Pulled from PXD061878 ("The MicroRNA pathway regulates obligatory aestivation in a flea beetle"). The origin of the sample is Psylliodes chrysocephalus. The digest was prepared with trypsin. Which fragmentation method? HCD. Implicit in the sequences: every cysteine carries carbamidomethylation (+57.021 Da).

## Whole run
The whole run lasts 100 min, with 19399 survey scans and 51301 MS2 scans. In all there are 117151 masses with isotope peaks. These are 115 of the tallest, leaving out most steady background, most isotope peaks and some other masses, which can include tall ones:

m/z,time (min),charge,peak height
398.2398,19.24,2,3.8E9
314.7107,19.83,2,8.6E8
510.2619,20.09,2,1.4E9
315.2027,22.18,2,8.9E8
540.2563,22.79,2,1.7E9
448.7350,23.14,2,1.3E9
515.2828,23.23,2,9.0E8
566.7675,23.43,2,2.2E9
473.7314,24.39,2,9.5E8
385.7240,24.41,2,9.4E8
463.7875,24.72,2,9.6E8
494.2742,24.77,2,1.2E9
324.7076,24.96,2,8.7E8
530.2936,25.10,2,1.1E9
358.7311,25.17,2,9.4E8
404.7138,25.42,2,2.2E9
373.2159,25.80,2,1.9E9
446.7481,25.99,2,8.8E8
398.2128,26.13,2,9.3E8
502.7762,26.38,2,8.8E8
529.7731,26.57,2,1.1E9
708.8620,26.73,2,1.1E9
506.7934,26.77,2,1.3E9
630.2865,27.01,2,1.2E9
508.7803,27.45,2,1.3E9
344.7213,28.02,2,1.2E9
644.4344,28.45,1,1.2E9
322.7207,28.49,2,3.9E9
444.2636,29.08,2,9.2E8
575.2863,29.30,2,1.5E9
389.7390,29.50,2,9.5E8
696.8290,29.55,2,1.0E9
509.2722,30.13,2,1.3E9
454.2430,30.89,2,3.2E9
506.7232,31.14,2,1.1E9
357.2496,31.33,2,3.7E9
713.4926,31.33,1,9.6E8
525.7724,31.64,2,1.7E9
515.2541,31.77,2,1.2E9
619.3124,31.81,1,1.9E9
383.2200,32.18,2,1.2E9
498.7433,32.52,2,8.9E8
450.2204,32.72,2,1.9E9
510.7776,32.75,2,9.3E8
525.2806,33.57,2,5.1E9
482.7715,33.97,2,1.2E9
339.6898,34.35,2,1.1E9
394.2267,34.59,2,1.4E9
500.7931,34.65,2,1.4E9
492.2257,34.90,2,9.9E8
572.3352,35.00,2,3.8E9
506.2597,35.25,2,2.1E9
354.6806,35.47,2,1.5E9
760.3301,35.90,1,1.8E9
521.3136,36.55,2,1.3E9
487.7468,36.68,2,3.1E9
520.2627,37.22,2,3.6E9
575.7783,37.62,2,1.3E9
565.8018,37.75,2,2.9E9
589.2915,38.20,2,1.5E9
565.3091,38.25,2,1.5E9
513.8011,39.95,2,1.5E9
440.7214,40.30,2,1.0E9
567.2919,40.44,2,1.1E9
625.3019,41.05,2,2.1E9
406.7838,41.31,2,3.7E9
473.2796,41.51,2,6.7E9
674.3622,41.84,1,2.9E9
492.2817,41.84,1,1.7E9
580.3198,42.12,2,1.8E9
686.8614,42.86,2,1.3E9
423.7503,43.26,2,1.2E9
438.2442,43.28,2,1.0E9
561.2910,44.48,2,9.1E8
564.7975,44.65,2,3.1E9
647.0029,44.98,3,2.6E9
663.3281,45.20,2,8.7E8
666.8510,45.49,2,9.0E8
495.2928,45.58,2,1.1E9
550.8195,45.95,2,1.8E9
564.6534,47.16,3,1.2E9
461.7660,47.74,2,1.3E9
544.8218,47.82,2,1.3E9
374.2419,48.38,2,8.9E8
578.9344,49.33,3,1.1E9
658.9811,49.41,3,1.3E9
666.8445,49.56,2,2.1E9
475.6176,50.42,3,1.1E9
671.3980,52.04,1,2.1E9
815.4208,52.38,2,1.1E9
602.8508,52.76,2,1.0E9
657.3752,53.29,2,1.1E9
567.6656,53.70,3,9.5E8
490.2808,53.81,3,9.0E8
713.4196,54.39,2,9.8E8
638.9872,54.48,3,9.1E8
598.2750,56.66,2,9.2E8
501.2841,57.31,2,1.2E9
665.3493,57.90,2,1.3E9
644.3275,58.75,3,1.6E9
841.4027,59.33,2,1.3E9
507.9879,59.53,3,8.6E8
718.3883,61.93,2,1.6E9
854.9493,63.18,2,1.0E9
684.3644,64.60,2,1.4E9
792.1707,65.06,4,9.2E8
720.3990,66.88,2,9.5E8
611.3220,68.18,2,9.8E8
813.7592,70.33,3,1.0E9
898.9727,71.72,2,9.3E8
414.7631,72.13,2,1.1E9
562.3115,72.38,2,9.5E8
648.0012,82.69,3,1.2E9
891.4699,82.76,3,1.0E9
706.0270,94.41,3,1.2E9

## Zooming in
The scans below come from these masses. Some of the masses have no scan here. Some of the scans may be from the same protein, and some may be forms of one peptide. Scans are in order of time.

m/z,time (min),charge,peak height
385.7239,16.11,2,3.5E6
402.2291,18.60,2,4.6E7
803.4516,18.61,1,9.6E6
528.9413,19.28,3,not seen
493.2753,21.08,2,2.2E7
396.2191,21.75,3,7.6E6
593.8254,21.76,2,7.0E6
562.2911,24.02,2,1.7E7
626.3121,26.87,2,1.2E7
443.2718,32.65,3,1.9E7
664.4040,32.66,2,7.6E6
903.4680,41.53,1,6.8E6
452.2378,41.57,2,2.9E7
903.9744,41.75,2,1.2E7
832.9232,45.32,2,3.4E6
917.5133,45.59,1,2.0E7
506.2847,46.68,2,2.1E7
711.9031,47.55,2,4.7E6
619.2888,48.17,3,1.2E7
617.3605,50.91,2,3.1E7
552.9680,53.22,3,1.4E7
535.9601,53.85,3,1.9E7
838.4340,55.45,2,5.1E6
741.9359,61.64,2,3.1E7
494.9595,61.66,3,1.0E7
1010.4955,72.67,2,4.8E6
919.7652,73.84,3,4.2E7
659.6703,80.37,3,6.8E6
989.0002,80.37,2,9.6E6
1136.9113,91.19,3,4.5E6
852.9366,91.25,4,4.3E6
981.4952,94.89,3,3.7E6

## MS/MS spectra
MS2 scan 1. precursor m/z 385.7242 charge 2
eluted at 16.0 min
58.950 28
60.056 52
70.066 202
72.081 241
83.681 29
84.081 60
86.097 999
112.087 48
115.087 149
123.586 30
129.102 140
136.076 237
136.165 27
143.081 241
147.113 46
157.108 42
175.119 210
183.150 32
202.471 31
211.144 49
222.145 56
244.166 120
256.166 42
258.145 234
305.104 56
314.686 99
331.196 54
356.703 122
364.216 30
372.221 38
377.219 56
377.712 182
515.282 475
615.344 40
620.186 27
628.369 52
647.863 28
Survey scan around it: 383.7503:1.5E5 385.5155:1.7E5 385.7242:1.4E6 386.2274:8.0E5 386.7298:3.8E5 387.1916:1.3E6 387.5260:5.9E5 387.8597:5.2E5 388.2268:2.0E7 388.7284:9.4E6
Proposed sequence: AALPSSPK [0.98]
Assigned peaks: y1 147.113, y2 244.166, y3 331.196, y5 515.282, y5^2+ 258.145, y6 628.369, y6^2+ 314.686, b2 143.081, b3 256.166, y1-18 129.102, a2 115.087, int(LP-28) 183.150, int(LP) 211.144, imm. P 70.066, imm. K-17 84.081, imm. L/I 86.097

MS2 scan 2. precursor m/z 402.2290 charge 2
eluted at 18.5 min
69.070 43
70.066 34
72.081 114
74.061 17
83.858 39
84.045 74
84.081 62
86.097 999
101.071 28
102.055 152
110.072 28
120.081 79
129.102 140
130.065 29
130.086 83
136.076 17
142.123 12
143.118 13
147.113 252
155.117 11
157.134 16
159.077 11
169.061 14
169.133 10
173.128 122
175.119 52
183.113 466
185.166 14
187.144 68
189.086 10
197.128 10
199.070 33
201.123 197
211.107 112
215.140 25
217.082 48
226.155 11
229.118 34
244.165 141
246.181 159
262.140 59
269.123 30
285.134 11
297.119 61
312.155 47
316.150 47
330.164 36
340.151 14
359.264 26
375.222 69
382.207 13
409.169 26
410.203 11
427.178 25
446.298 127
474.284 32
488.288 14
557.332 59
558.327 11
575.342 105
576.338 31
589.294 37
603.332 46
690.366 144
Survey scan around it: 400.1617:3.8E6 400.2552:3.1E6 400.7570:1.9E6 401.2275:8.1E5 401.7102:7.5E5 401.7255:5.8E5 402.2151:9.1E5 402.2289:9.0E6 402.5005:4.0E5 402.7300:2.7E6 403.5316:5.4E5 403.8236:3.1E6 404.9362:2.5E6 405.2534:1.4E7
Proposed sequence: ISEVLDK [0.95]
Assigned peaks: y1 147.113, y2 262.140, y3 375.222, y4 474.284, y5 603.332, y6 690.366, b2 201.123, b3 330.164, y1-18 129.102, y1-17 130.086, b2-18 183.113, b3-18 312.155, a2 173.128, int(SE-28) 189.086, int(SE-18) 199.070, int(EV-18) 211.107, int(SE) 217.082, int(EV) 229.118, int(SEV) 316.150, imm. V 72.081, imm. E-18 84.045, imm. K-17 84.081, imm. L/I 86.097, imm. E 102.055

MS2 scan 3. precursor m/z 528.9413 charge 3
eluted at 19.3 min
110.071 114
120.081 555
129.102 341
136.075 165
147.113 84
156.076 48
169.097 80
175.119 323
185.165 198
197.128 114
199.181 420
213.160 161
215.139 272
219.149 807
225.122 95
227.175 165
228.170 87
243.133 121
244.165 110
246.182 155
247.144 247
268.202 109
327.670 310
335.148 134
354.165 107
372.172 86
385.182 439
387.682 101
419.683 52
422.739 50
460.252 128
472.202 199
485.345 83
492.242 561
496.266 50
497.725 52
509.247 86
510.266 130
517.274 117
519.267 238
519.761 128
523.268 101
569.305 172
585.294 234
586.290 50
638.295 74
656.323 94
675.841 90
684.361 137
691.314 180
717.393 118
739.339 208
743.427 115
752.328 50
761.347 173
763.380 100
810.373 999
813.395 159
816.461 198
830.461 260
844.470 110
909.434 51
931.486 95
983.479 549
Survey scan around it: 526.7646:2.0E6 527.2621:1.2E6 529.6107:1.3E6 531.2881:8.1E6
Proposed sequence: RRPEDDVSIENVR [0.99]
Assigned peaks: y1 175.119, y4 517.274, y6 717.393, y7 816.461, y8 931.486, b5^2+ 327.670, b6^2+ 385.182, b11^2+ 656.323, b6-17 752.328, precursor-17^3+ 523.268

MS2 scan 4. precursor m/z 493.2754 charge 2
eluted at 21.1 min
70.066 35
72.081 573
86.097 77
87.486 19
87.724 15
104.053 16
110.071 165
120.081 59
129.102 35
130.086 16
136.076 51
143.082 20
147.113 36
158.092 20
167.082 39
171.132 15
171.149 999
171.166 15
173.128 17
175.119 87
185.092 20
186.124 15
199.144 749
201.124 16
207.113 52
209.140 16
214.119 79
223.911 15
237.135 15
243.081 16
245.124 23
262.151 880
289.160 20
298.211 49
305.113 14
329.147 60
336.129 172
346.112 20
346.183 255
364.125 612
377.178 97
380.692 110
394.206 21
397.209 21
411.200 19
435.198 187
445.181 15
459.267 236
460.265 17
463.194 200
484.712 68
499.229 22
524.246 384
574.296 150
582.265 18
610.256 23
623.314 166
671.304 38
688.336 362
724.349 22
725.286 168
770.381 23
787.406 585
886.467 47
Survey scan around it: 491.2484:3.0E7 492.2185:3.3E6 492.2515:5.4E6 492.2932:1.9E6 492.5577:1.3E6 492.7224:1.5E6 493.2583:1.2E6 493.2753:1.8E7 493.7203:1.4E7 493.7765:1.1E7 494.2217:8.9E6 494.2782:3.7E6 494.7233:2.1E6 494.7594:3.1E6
Proposed sequence: VVVNDLGGGR [0.99]
Assigned peaks: y1 175.119, y3 289.160, y4 346.183, y5 459.267, y6 574.296, y7 688.336, y8 787.406, y8^2+ 394.206, y9 886.467, b2 199.144, b3 298.211, y1-17 158.092, y7-17 671.304, y8-17 770.381, a2 171.149, int(VN-28) 186.124, int(VN) 214.119, int(VND) 329.147, imm. V 72.081, imm. L/I 86.097

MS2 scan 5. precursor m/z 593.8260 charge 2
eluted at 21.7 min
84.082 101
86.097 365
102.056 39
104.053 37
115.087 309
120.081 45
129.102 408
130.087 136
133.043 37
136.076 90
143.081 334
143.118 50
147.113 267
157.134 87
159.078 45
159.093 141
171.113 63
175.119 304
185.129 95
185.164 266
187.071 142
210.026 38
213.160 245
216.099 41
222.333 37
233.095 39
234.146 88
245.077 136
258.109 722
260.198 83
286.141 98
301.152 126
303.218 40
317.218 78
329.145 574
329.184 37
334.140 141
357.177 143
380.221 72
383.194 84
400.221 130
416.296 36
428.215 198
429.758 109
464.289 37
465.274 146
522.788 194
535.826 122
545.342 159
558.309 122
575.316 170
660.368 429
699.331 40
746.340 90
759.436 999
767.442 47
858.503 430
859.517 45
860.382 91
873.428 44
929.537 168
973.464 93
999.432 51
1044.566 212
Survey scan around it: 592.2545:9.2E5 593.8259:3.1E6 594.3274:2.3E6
Proposed sequence: AADAVVDEIKR [0.99]
Assigned peaks: y1 175.119, y2 303.218, y3 416.296, y4 545.342, y5 660.368, y6 759.436, y6^2+ 380.221, y7 858.503, y7^2+ 429.758, y8 929.537, y8^2+ 465.274, y9 1044.566, y9^2+ 522.788, y10^2+ 558.309, b2 143.081, b3 258.109, b4 329.145, b5 428.215, a2 115.087, a4 301.152, a5 400.221, int(AV-28) 143.118, int(AD-28) 159.078, int(AV) 171.113, int(AD) 187.071, int(DE) 245.077, int(DAV) 286.141, int(ADAV) 357.177, imm. K-17 84.082, imm. L/I 86.097, imm. E 102.056

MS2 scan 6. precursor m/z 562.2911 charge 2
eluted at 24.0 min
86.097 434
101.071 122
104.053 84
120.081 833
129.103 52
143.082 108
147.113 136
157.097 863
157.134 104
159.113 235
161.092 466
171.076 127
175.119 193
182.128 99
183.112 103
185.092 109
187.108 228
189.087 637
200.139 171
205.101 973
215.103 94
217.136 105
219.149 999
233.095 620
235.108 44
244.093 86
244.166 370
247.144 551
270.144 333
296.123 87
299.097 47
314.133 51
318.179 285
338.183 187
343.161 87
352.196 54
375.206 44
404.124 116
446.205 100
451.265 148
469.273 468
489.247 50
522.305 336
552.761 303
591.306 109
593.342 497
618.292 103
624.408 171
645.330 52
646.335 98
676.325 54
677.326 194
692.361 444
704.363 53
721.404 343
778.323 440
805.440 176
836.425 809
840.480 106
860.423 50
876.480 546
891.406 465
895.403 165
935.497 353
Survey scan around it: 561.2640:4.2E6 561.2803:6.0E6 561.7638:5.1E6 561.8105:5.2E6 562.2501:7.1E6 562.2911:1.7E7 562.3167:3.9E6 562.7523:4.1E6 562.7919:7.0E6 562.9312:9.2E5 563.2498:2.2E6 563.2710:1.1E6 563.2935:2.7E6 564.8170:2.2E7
Proposed sequence: TSVDQAALYR [0.99]
Assigned peaks: y1 175.119, y2 338.183, y3 451.265, y4 522.305, y5 593.342, y6 721.404, y7 836.425, y8 935.497, b2 189.087, b2-18 171.076, b3-18 270.144, a2 161.092, int(VDQ) 343.161, imm. L/I 86.097, imm. Q 101.071

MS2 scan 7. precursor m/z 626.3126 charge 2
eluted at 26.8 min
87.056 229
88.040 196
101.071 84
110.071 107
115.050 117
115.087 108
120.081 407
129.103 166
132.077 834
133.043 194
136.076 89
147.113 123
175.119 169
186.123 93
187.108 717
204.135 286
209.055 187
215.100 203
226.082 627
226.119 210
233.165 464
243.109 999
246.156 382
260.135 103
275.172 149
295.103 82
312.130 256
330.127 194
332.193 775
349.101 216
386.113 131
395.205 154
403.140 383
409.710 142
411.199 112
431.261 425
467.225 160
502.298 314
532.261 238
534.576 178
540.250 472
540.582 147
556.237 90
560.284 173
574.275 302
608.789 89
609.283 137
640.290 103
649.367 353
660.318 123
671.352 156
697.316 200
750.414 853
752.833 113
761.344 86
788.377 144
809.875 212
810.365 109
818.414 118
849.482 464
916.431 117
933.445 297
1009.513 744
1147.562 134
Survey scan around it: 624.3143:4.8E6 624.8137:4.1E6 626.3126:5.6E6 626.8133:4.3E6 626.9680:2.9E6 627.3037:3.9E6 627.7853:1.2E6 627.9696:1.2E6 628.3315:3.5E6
Proposed sequence: NQCVTFAVGAGK [0.99]
Assigned peaks: y1 147.113, y2 204.135, y3 275.172, y4 332.193, y5 431.261, y6 502.298, y7 649.367, y8 750.414, y9 849.482, y10 1009.513, b2 243.109, b3 403.140, y1-18 129.103, y2-18 186.123, y2-17 187.108, y11-18^2+ 560.284, b2-17 226.082, b3-17 386.113, a1 87.056, imm. Q 101.071, imm. F 120.081, imm. C(cam) 133.043

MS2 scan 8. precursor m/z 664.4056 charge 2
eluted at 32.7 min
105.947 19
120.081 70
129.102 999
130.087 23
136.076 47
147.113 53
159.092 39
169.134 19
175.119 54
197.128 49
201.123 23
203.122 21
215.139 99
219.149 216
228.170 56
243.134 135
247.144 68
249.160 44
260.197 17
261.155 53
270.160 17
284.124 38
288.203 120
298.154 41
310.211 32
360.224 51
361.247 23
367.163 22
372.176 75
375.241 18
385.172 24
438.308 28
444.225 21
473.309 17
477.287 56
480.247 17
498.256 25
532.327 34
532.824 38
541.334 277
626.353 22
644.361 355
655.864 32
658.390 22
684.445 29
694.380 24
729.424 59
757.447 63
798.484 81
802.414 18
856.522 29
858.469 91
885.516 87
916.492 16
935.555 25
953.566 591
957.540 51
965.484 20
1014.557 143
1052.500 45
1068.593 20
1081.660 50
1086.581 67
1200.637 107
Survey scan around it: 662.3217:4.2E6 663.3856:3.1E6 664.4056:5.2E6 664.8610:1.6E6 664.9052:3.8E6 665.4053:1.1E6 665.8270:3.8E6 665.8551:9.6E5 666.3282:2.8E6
Proposed sequence: FVKPVIPGETLK [0.99]
Assigned peaks: y1 147.113, y2 260.197, y3 361.247, y6 644.361, y7 757.447, y8 856.522, y9 953.566, y9^2+ 477.287, y10 1081.660, y10^2+ 541.334, b2 247.144, b3 375.241, b6 684.445, y1-18 129.102, y1-17 130.087, y6-18 626.353, y9-18 935.555, y10-18^2+ 532.327, y10-17^2+ 532.824, a2 219.149, int(PV-28) 169.134, int(PV) 197.128, int(TL) 215.139, int(VK) 228.170, int(PGE) 284.124, int(PVI) 310.211, int(PGET) 385.172, int(KPVI) 438.308, int(PGETL) 498.256, imm. F 120.081
Probable second peptide in the scan: LEEVEANAIVGGK/2 at m/z 664.86, with b2 243.134, y3 261.155, y4 360.224, b3 372.176, y5 473.309, y7 658.390, y8 729.424, y9 858.469, y10 957.540, y11 1086.581

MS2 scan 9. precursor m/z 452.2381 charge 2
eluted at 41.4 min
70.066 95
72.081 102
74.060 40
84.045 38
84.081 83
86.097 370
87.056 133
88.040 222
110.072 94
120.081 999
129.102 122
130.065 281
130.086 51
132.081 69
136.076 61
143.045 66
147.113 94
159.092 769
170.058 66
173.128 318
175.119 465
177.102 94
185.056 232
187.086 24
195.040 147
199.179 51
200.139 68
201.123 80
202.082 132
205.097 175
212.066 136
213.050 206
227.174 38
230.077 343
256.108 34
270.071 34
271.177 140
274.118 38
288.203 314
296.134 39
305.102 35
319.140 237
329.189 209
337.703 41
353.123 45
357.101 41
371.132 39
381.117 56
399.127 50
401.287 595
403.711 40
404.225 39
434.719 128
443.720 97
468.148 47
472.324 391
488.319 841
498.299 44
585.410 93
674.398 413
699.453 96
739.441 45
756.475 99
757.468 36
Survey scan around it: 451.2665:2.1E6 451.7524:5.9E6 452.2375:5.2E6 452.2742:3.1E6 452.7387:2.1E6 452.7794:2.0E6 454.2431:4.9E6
Proposed sequence: DNWSIIR [0.99]
Assigned peaks: y1 175.119, y2 288.203, y3 401.287, y4 488.319, y5 674.398, y5^2+ 337.703, b2 230.077, y2-17 271.177, y5-17^2+ 329.189, b2-18 212.066, b2-17 213.050, b3-17 399.127, a1 88.040, a2 202.082, precursor-17^2+ 443.720, int(SI-28) 173.128, int(II-28) 199.179, int(SI) 201.123, int(II) 227.174, int(WS-18) 256.108, int(WS) 274.118, imm. L/I 86.097, imm. N 87.056, imm. W 159.092

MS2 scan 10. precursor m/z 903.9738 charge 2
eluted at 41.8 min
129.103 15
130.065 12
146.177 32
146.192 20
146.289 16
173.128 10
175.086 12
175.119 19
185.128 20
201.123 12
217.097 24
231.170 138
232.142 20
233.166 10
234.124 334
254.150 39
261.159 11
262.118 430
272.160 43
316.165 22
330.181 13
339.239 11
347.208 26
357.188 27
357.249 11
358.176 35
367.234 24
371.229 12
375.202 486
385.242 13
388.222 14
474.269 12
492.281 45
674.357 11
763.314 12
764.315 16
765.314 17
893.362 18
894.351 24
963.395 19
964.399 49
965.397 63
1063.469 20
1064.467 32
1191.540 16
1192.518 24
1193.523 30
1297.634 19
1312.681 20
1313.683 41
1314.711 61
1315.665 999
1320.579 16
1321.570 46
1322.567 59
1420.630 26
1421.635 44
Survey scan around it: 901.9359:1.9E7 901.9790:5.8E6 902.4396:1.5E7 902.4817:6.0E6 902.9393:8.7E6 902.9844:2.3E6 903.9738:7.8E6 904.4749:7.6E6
Proposed sequence: ITDQDWDLVHSVHLK as its M+1 isotope [0.60]
Assigned peaks: y1-18 129.103

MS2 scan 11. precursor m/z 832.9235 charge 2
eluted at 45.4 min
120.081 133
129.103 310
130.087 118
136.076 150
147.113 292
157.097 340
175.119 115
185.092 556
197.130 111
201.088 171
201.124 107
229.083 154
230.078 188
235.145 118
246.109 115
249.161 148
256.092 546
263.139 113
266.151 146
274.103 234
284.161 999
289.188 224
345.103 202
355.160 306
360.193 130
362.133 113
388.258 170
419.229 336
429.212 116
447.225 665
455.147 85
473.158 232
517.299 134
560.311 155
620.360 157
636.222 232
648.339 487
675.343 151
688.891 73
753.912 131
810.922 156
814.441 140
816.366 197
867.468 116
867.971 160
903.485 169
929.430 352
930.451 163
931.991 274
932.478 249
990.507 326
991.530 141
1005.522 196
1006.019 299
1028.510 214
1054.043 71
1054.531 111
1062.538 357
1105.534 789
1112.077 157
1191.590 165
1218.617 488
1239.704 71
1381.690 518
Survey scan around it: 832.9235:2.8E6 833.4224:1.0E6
Proposed sequence: SPVYIDSSADIEVAAK [0.99]
Assigned peaks: y1 147.113, y3 289.188, y4 388.258, y5 517.299, y9 903.485, y10 990.507, y11 1105.534, y12 1218.617, y13 1381.690, b2 185.092, b3 284.161, b4 447.225, b5 560.311, b6 675.343, y1-18 129.103, y1-17 130.087, y2-17 201.124, b3-18 266.151, b4-18 429.212, a2 157.097, a4 419.229, int(PV) 197.130, int(VY-28) 235.145, int(SSA) 246.109, int(SAD-18) 256.092, int(VY) 263.139, int(SAD) 274.103, int(PVY) 360.193, imm. Y 136.076

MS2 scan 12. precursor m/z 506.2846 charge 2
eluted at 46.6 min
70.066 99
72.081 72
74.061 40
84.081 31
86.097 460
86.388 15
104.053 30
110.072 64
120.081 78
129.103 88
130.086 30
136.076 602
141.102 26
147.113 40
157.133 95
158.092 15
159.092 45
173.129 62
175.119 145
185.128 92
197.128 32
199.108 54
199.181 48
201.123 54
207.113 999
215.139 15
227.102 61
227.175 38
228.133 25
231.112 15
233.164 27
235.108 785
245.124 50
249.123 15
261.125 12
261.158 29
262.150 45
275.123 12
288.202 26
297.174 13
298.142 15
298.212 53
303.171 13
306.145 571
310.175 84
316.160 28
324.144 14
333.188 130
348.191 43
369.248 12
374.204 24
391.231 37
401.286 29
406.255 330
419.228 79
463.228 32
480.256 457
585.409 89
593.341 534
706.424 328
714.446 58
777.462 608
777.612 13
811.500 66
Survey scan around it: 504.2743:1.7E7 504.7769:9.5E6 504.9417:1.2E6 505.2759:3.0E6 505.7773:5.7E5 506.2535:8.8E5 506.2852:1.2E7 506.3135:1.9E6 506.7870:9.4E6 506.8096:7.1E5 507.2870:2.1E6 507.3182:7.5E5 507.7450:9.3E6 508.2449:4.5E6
Proposed sequence: AYALLFASR [0.99]
Assigned peaks: y1 175.119, y2 262.150, y3 333.188, y4 480.256, y5 593.341, y5^2+ 297.174, y6 706.424, y7 777.462, b2 235.108, b3 306.145, b4 419.228, y1-17 158.092, y2-17 245.124, y3-17 316.160, y4-17 463.228, a2 207.113, a4 391.231, int(AL-28) 157.133, int(AL) 185.128, int(LL-28) 199.181, int(LL) 227.175, int(LF-28) 233.164, int(LF) 261.158, int(ALL) 298.212, int(YAL) 348.191, imm. L/I 86.097, imm. F 120.081, imm. Y 136.076

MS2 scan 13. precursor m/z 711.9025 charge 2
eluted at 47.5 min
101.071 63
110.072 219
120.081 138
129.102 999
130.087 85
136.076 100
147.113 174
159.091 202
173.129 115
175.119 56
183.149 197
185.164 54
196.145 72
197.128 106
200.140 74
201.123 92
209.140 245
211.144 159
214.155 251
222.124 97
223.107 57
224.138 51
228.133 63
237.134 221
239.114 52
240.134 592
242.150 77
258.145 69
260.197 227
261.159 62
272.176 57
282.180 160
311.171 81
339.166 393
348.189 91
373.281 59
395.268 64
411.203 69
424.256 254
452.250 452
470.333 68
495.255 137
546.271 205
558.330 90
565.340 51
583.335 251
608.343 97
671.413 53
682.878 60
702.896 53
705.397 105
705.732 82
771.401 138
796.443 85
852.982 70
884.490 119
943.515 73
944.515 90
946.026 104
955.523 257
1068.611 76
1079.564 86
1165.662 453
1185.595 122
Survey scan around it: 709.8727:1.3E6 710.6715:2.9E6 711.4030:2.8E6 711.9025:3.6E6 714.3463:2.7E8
Proposed sequence: EKPLALYIFSNK [0.99]
Assigned peaks: y1 147.113, y2 261.159, y3 348.189, y4 495.255, y5 608.343, y6 771.401, y7 884.490, y8 955.523, y9 1068.611, y10 1165.662, y10^2+ 583.335, b2 258.145, y1-18 129.102, y1-17 130.087, b2-18 240.134, precursor-18^2+ 702.896, int(PLA) 282.180, int(PLAL) 395.268, int(PLALY) 558.330, int(PLALYI) 671.413, imm. F 120.081, imm. Y 136.076

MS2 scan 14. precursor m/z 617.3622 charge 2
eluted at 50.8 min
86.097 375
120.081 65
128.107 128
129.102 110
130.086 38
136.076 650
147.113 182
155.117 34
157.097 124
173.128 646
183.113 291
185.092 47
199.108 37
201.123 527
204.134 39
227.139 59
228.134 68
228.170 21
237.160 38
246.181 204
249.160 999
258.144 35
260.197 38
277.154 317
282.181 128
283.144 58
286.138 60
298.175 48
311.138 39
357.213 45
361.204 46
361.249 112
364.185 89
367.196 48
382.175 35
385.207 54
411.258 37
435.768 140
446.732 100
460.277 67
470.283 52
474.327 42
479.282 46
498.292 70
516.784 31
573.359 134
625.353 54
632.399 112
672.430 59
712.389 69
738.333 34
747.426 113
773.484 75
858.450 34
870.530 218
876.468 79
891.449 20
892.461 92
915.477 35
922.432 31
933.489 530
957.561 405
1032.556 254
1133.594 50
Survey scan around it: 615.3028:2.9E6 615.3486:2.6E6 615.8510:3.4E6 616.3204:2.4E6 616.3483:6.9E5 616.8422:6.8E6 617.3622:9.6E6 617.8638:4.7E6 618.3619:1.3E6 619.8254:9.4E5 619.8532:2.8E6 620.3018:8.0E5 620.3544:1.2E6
Proposed sequence: YISPTVLVDVK [0.90]
Assigned peaks: y1 147.113, y2 246.181, y3 361.204, y4 460.277, y5 573.359, y6 672.430, y7 773.484, y8 870.530, y8^2+ 435.768, y9 957.561, y9^2+ 479.282, b2 277.154, b3 364.185, y1-18 129.102, y1-17 130.086, y2-18 228.170, y9-18^2+ 470.283, a2 249.160, int(SP-28) 157.097, int(IS-28) 173.128, int(IS-18) 183.113, int(SP) 185.092, int(PT) 199.108, int(IS) 201.123, int(SPT) 286.138, int(ISP) 298.175, int(SPTV) 385.207, int(PTVL) 411.258, int(PTVLVD) 625.353, imm. L/I 86.097, imm. Y 136.076

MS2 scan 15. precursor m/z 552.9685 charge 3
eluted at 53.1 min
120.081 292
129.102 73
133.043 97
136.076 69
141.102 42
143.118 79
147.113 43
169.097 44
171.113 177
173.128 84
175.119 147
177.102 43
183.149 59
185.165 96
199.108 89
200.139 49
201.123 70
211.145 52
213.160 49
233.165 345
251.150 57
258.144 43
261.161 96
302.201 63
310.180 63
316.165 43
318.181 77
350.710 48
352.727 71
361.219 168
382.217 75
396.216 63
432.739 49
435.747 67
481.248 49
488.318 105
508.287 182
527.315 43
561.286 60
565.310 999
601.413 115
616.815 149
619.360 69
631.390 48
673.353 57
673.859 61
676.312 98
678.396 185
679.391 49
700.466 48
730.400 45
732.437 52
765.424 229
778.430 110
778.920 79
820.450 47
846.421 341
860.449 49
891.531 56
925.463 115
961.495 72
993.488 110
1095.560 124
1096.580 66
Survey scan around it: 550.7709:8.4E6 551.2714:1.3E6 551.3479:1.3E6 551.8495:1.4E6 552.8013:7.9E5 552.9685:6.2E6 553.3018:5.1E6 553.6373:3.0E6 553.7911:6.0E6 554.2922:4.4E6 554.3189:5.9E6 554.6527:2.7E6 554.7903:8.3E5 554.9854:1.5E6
Proposed sequence: TPILHGLCSLGFSVR [0.99]
Assigned peaks: y1 175.119, y3 361.219, y4 508.287, y5 565.310, y6 678.396, y7 765.424, y8 925.463, y10 1095.560, y11^2+ 616.815, y12^2+ 673.353, y14^2+ 778.430, b2 199.108, b6 619.360, b6^2+ 310.180, b7 732.437, b9-18 961.495, b9-18^2+ 481.248, a2 171.113, int(SL-28) 173.128, int(PI-28) 183.149, int(SL) 201.123, int(PI) 211.145, int(LH) 251.150, int(SLG) 258.144, int(LGF) 318.181, int(PILHGL) 631.390, imm. F 120.081, imm. C(cam) 133.043, y12^2+ isotope 673.859

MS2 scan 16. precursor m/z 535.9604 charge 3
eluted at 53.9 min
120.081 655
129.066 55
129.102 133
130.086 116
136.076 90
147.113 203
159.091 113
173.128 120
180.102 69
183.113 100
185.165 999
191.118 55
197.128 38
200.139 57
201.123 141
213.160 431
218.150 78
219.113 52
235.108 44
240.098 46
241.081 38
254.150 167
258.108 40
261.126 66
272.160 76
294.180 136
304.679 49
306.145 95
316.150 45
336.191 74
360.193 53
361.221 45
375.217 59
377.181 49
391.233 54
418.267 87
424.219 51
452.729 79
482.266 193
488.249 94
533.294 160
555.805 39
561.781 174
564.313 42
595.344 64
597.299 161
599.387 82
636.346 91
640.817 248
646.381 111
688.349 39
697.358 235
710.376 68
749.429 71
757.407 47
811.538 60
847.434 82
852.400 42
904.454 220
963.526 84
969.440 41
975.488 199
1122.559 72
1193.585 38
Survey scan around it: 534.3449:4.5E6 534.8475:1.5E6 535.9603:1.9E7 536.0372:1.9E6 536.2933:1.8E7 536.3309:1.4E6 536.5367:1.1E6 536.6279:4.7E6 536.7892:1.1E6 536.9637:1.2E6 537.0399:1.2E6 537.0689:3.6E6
Proposed sequence: LVLSAFAGHDTSLFK [0.99]
Assigned peaks: y1 147.113, y2 294.180, y5 595.344, y6 710.376, y7 847.434, y7^2+ 424.219, y8 904.454, y8^2+ 452.729, y9 975.488, y9^2+ 488.249, y10 1122.559, y10^2+ 561.781, y11 1193.585, y11^2+ 597.299, y12^2+ 640.817, y13^2+ 697.358, b2 213.160, y1-18 129.102, y1-17 130.086, y13-18^2+ 688.349, a2 185.165, int(AG) 129.066, int(LS-28) 173.128, int(LS-18) 183.113, int(AF-28) 191.118, int(LS) 201.123, int(AF) 219.113, int(LSA-18) 254.150, int(LSA) 272.160, int(SAF) 306.145, int(SAFA) 377.181, imm. F 120.081

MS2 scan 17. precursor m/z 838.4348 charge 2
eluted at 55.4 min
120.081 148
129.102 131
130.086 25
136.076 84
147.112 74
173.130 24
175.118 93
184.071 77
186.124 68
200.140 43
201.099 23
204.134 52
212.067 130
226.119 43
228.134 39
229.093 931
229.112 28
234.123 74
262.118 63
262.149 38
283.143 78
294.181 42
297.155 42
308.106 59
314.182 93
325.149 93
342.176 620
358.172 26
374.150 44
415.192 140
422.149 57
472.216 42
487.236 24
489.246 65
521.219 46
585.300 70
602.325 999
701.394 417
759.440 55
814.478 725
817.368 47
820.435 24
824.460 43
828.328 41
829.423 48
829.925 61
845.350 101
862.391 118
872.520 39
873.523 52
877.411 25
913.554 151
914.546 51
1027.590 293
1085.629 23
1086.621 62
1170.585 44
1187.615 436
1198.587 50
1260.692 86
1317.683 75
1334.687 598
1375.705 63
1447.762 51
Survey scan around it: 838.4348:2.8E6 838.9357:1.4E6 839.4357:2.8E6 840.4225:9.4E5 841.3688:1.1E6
Proposed sequence: NNIFCNVIVPTAASR [0.99]
Assigned peaks: y1 175.118, y2 262.149, y6 602.325, y7 701.394, y8 814.478, y9 913.554, y10 1027.590, y11 1187.615, y12 1334.687, y13 1447.762, b2 229.093, b3 342.176, b4 489.246, b7 862.391, y6-17 585.300, y11-17 1170.585, b2-17 212.067, b3-17 325.149, b4-17 472.216, a2 201.099, a3 314.182, precursor-18^2+ 829.423, precursor-17^2+ 829.925, int(NI-28) 200.140, int(NI) 228.134, int(FC) 308.106, int(CNV) 374.150, int(FCN) 422.149, int(CNVI) 487.236, int(FCNV) 521.219, imm. F 120.081

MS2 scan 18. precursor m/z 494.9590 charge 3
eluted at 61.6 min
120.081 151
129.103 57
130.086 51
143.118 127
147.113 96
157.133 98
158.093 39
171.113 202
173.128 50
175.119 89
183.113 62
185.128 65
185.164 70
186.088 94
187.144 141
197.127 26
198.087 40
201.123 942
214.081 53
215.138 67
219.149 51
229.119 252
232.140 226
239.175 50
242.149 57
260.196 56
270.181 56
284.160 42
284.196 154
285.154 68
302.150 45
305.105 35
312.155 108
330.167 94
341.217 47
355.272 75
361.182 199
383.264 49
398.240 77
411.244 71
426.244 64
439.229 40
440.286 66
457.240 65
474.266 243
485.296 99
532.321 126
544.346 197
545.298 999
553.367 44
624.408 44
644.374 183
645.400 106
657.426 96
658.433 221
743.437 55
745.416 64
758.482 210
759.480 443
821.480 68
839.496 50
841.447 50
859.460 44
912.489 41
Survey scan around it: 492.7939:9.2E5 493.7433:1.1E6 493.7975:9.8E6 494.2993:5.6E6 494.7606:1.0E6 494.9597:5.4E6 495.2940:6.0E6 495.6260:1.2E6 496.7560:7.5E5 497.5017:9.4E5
Proposed sequence: LGLVGLANTVAIEGR [0.99]
Assigned peaks: y1 175.119, y2 232.140, y3 361.182, y4 474.266, y5 545.298, y6 644.374, y7 745.416, y8 859.460, b2 171.113, b3 284.196, b4 383.264, b5 440.286, b6 553.367, b7 624.408, b9 839.496, y1-17 158.093, y4-17 457.240, y8-18 841.447, y9-18 912.489, b9-18 821.480, a2 143.118, a4 355.272, int(GLA) 242.149, int(GLV) 270.181, int(VGLA) 341.217

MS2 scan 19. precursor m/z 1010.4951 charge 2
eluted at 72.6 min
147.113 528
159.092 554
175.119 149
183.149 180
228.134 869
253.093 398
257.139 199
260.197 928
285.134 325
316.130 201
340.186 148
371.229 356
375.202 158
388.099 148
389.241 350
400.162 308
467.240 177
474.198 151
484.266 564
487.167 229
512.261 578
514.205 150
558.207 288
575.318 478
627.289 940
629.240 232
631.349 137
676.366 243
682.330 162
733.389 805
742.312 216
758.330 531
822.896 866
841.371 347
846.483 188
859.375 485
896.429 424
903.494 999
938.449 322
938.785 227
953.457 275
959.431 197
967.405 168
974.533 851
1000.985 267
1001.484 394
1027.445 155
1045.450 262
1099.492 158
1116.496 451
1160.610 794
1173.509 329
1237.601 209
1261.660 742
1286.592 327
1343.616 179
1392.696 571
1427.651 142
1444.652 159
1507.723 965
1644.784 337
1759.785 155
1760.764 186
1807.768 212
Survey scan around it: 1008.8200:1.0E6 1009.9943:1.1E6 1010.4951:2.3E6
Proposed sequence: unknown

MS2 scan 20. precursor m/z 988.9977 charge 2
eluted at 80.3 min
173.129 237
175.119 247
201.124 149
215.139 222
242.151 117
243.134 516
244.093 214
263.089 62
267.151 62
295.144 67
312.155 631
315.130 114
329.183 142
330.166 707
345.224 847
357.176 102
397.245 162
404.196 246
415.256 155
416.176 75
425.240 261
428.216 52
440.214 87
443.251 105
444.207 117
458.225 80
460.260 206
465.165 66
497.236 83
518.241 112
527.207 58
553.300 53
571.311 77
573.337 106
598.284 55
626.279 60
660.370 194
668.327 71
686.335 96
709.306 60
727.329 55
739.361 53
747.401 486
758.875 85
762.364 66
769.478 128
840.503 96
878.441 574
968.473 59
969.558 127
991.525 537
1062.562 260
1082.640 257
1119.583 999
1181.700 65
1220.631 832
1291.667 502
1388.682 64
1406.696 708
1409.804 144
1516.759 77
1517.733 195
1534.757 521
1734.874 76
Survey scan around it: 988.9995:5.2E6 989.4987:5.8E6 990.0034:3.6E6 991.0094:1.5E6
Proposed sequence: LESIQDATGALMSSLDGLR [0.99]
Assigned peaks: y1 175.119, y3 345.224, y5 573.337, y6 660.370, y7 747.401, y8 878.441, y9 991.525, y10 1062.562, y11 1119.583, y12 1220.631, y13 1291.667, y14 1406.696, y15 1534.757, y17 1734.874, b2 243.134, b3 330.166, b4 443.251, b5 571.311, b6 686.335, y14-18 1388.682, y15-18^2+ 758.875, b3-18 312.155, b4-18 425.240, b5-18 553.300, b6-18 668.327, b7-18 739.361, b10-18 968.473, a2 215.139, a4 415.256, int(SI-28) 173.129, int(SI) 201.124, int(IQ) 242.151, int(QD) 244.093, int(QDA) 315.130, int(SIQ) 329.183, int(IQD) 357.176, int(QDAT) 416.176, int(IQDA) 428.216, int(SIQD) 444.207, int(ESIQ) 458.225
Probable second peptide in the scan: FFSSVNNVLEAPVIWVR/2 at m/z 989.03, with b2 295.144, y6 769.478, y8 969.558, y9 1082.640, y10 1181.700

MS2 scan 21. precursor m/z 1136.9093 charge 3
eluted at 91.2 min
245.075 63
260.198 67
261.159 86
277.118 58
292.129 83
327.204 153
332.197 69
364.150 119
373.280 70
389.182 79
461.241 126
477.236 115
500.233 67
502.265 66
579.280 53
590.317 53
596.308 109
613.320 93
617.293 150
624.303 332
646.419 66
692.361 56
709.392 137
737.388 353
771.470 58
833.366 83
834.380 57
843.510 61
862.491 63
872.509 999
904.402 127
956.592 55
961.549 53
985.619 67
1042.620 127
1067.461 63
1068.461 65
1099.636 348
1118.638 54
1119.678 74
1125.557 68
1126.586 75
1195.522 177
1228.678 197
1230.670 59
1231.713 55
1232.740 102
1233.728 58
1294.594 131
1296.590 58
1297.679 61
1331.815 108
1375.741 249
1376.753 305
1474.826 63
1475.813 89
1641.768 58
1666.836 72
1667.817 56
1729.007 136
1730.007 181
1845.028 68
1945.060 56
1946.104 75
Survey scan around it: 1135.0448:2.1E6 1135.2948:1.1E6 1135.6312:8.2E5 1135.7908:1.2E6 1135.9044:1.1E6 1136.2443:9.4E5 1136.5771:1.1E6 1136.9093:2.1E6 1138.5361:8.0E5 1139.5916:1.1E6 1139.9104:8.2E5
Proposed sequence: FLAEYIPQYLDSEAYQVFEGGIPETTALLK as its M+3 isotope [0.75] or FLAEYIPQYLDSEAYQ[+0.9840]VFEGGIPETTALLK as its M+2 isotope [0.10] or FLAEYIPQ[+0.9840]YLDSEAYQVFEGGIPETTALLK as its M+2 isotope [0.10]
The extra dalton could be deamidation or an isotope peak.
Assigned peaks, taking the likeliest candidate: y2 260.198, y3 373.280, y6 646.419, y8 872.509, y10 1042.620, y11 1099.636, y12 1228.678, y13 1375.741, y14 1474.826, b2 261.159, b3 332.197, b4 461.241, b5 624.303, b6 737.388, b9 1125.557, a5 596.308, a6 709.392, int(FE) 277.118, int(QY) 292.129, int(AEY) 364.150, int(PQY) 389.182, int(LAEY) 477.236, int(PETTA) 500.233, int(YIPQ) 502.265, int(PETTAL) 613.320, int(PQYLD) 617.293, y13 isotope 1376.753

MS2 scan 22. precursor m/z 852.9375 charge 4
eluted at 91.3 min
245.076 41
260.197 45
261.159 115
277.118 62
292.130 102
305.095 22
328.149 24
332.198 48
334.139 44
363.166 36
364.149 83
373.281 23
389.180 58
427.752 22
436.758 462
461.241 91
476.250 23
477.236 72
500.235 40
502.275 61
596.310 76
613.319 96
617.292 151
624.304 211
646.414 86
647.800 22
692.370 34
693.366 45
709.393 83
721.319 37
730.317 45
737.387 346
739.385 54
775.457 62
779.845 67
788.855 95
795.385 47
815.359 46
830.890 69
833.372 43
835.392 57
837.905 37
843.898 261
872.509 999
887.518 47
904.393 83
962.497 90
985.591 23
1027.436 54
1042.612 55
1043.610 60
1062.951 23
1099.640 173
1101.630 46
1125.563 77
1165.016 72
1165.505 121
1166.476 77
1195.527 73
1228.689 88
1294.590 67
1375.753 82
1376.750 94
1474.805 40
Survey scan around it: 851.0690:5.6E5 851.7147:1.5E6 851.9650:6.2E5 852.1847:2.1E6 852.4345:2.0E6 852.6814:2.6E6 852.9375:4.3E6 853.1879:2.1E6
Proposed sequence: FLAEYIPQYLDSEAYQVFEGGIPETTALLK as its M+3 isotope [0.98]
Assigned peaks: y2 260.197, y3 373.281, y6 646.414, y7 775.457, y8 872.509, y8^2+ 436.758, y9 985.591, y10 1042.612, y11 1099.640, y12 1228.689, y13 1375.753, y14 1474.805, b2 261.159, b3 332.198, b4 461.241, b5 624.304, b6 737.387, b8 962.497, b9 1125.563, y8-18^2+ 427.752, a5 596.310, a6 709.393, int(FE) 277.118, int(QY) 292.130, int(PET) 328.149, int(FEG) 334.139, int(AYQ) 363.166, int(AEY) 364.149, int(PQY) 389.180, int(LAEY) 477.236, int(PETTA) 500.235, int(PETTAL) 613.319, int(PQYLD) 617.292, y10 isotope 1043.610, y13 isotope 1376.750

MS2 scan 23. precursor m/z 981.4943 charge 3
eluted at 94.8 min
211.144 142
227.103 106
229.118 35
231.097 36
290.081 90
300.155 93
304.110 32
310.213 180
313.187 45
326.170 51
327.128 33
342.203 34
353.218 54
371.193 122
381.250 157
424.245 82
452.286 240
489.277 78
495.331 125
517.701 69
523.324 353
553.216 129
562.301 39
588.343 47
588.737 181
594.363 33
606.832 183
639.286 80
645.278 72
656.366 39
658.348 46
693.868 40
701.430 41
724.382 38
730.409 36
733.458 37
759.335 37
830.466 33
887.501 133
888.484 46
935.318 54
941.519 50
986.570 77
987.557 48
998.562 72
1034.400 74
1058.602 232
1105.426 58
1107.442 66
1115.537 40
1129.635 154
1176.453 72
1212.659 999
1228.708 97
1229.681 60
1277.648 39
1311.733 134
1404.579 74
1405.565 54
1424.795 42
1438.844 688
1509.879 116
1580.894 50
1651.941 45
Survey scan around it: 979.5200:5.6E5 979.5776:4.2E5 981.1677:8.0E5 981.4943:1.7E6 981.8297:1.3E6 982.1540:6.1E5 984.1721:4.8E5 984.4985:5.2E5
Proposed sequence: unassigned

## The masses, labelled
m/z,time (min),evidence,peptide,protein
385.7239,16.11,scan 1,AALPSSPK,Peroxisomal multifunctional enzyme type 2 (A0A9P0GF57)
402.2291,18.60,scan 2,ISEVLDK,Peroxisomal multifunctional enzyme type 2 (A0A9P0GF57)
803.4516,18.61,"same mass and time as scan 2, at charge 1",ISEVLDK,Peroxisomal multifunctional enzyme type 2 (A0A9P0GF57)
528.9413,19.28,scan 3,RRPEDDVSIENVR,Peroxisomal multifunctional enzyme type 2 (A0A9P0GF57)
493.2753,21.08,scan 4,VVVNDLGGGR,Peroxisomal multifunctional enzyme type 2 (A0A9P0GF57)
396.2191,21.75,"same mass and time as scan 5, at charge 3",AADAVVDEIKR,Peroxisomal multifunctional enzyme type 2 (A0A9P0GF57)
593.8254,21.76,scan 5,AADAVVDEIKR,Peroxisomal multifunctional enzyme type 2 (A0A9P0GF57)
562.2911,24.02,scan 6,TSVDQAALYR,Peroxisomal multifunctional enzyme type 2 (A0A9P0GF57)
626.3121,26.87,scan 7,NQCVTFAVGAGK,Peroxisomal multifunctional enzyme type 2 (A0A9P0GF57)
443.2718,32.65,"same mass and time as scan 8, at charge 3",FVKPVIPGETLK,Peroxisomal multifunctional enzyme type 2 (A0A9P0GF57)
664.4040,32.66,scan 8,FVKPVIPGETLK,Peroxisomal multifunctional enzyme type 2 (A0A9P0GF57)
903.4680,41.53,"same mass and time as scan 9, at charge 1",DNWSIIR,Peroxisomal multifunctional enzyme type 2 (A0A9P0GF57)
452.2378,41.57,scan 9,DNWSIIR,Peroxisomal multifunctional enzyme type 2 (A0A9P0GF57)
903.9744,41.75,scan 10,ITDQDWDLVHSVHLK as its M+1 isotope (uncertain),"Peroxisomal multifunctional enzyme type 2 (A0A9P0GF57), if the peptide is right"
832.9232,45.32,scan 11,SPVYIDSSADIEVAAK,Aldehyde dehydrogenase (A0A9P0CL74)
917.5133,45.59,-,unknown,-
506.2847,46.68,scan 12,AYALLFASR,Peroxisomal multifunctional enzyme type 2 (A0A9P0GF57)
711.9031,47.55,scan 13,EKPLALYIFSNK,Aldehyde dehydrogenase (A0A9P0CL74)
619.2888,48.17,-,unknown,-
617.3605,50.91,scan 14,YISPTVLVDVK,Aldehyde dehydrogenase (A0A9P0CL74)
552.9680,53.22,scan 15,TPILHGLCSLGFSVR,Peroxisomal multifunctional enzyme type 2 (A0A9P0GF57)
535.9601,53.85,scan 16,LVLSAFAGHDTSLFK,Peroxisomal multifunctional enzyme type 2 (A0A9P0GF57)
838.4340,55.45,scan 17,NNIFCNVIVPTAASR,Peroxisomal multifunctional enzyme type 2 (A0A9P0GF57)
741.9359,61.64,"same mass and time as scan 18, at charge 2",LGLVGLANTVAIEGR,Peroxisomal multifunctional enzyme type 2 (A0A9P0GF57)
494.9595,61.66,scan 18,LGLVGLANTVAIEGR,Peroxisomal multifunctional enzyme type 2 (A0A9P0GF57)
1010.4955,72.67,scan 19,unknown,-
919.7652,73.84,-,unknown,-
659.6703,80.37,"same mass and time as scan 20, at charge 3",LESIQDATGALMSSLDGLR,Peroxisomal multifunctional enzyme type 2 (A0A9P0GF57)
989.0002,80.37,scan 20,LESIQDATGALMSSLDGLR,Peroxisomal multifunctional enzyme type 2 (A0A9P0GF57)
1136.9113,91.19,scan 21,FLAEYIPQYLDSEAYQVFEGGIPETTALLK as its M+3 isotope (uncertain),Aldehyde dehydrogenase (A0A9P0CL74)
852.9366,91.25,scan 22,FLAEYIPQYLDSEAYQVFEGGIPETTALLK as its M+3 isotope,Aldehyde dehydrogenase (A0A9P0CL74)
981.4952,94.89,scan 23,unknown,-

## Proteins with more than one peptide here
- Scans 1, 2, 3, 4, 5, 6, 7, 8, 9, 12, 15, 16, 17, 18 and 20: 15 peptides of Peroxisomal multifunctional enzyme type 2 (PSYICH_LOCUS8535, A0A9P0GF57). These scans cover residues 23-31, 35-44, 53-63, 168-182, 184-198, 258-277, 285-303, 412-418, 441-452, 481-490, 512-541, 547-558 and 594-601 of its 719 residues. Scan 10 may belong here too.
- Scans 11, 13, 14, 21 and 22: 4 peptides of Aldehyde dehydrogenase (PSYICH_LOCUS2179, A0A9P0CL74). These scans cover residues 151-180, 217-232, 317-327 and 361-372 of its 498 residues.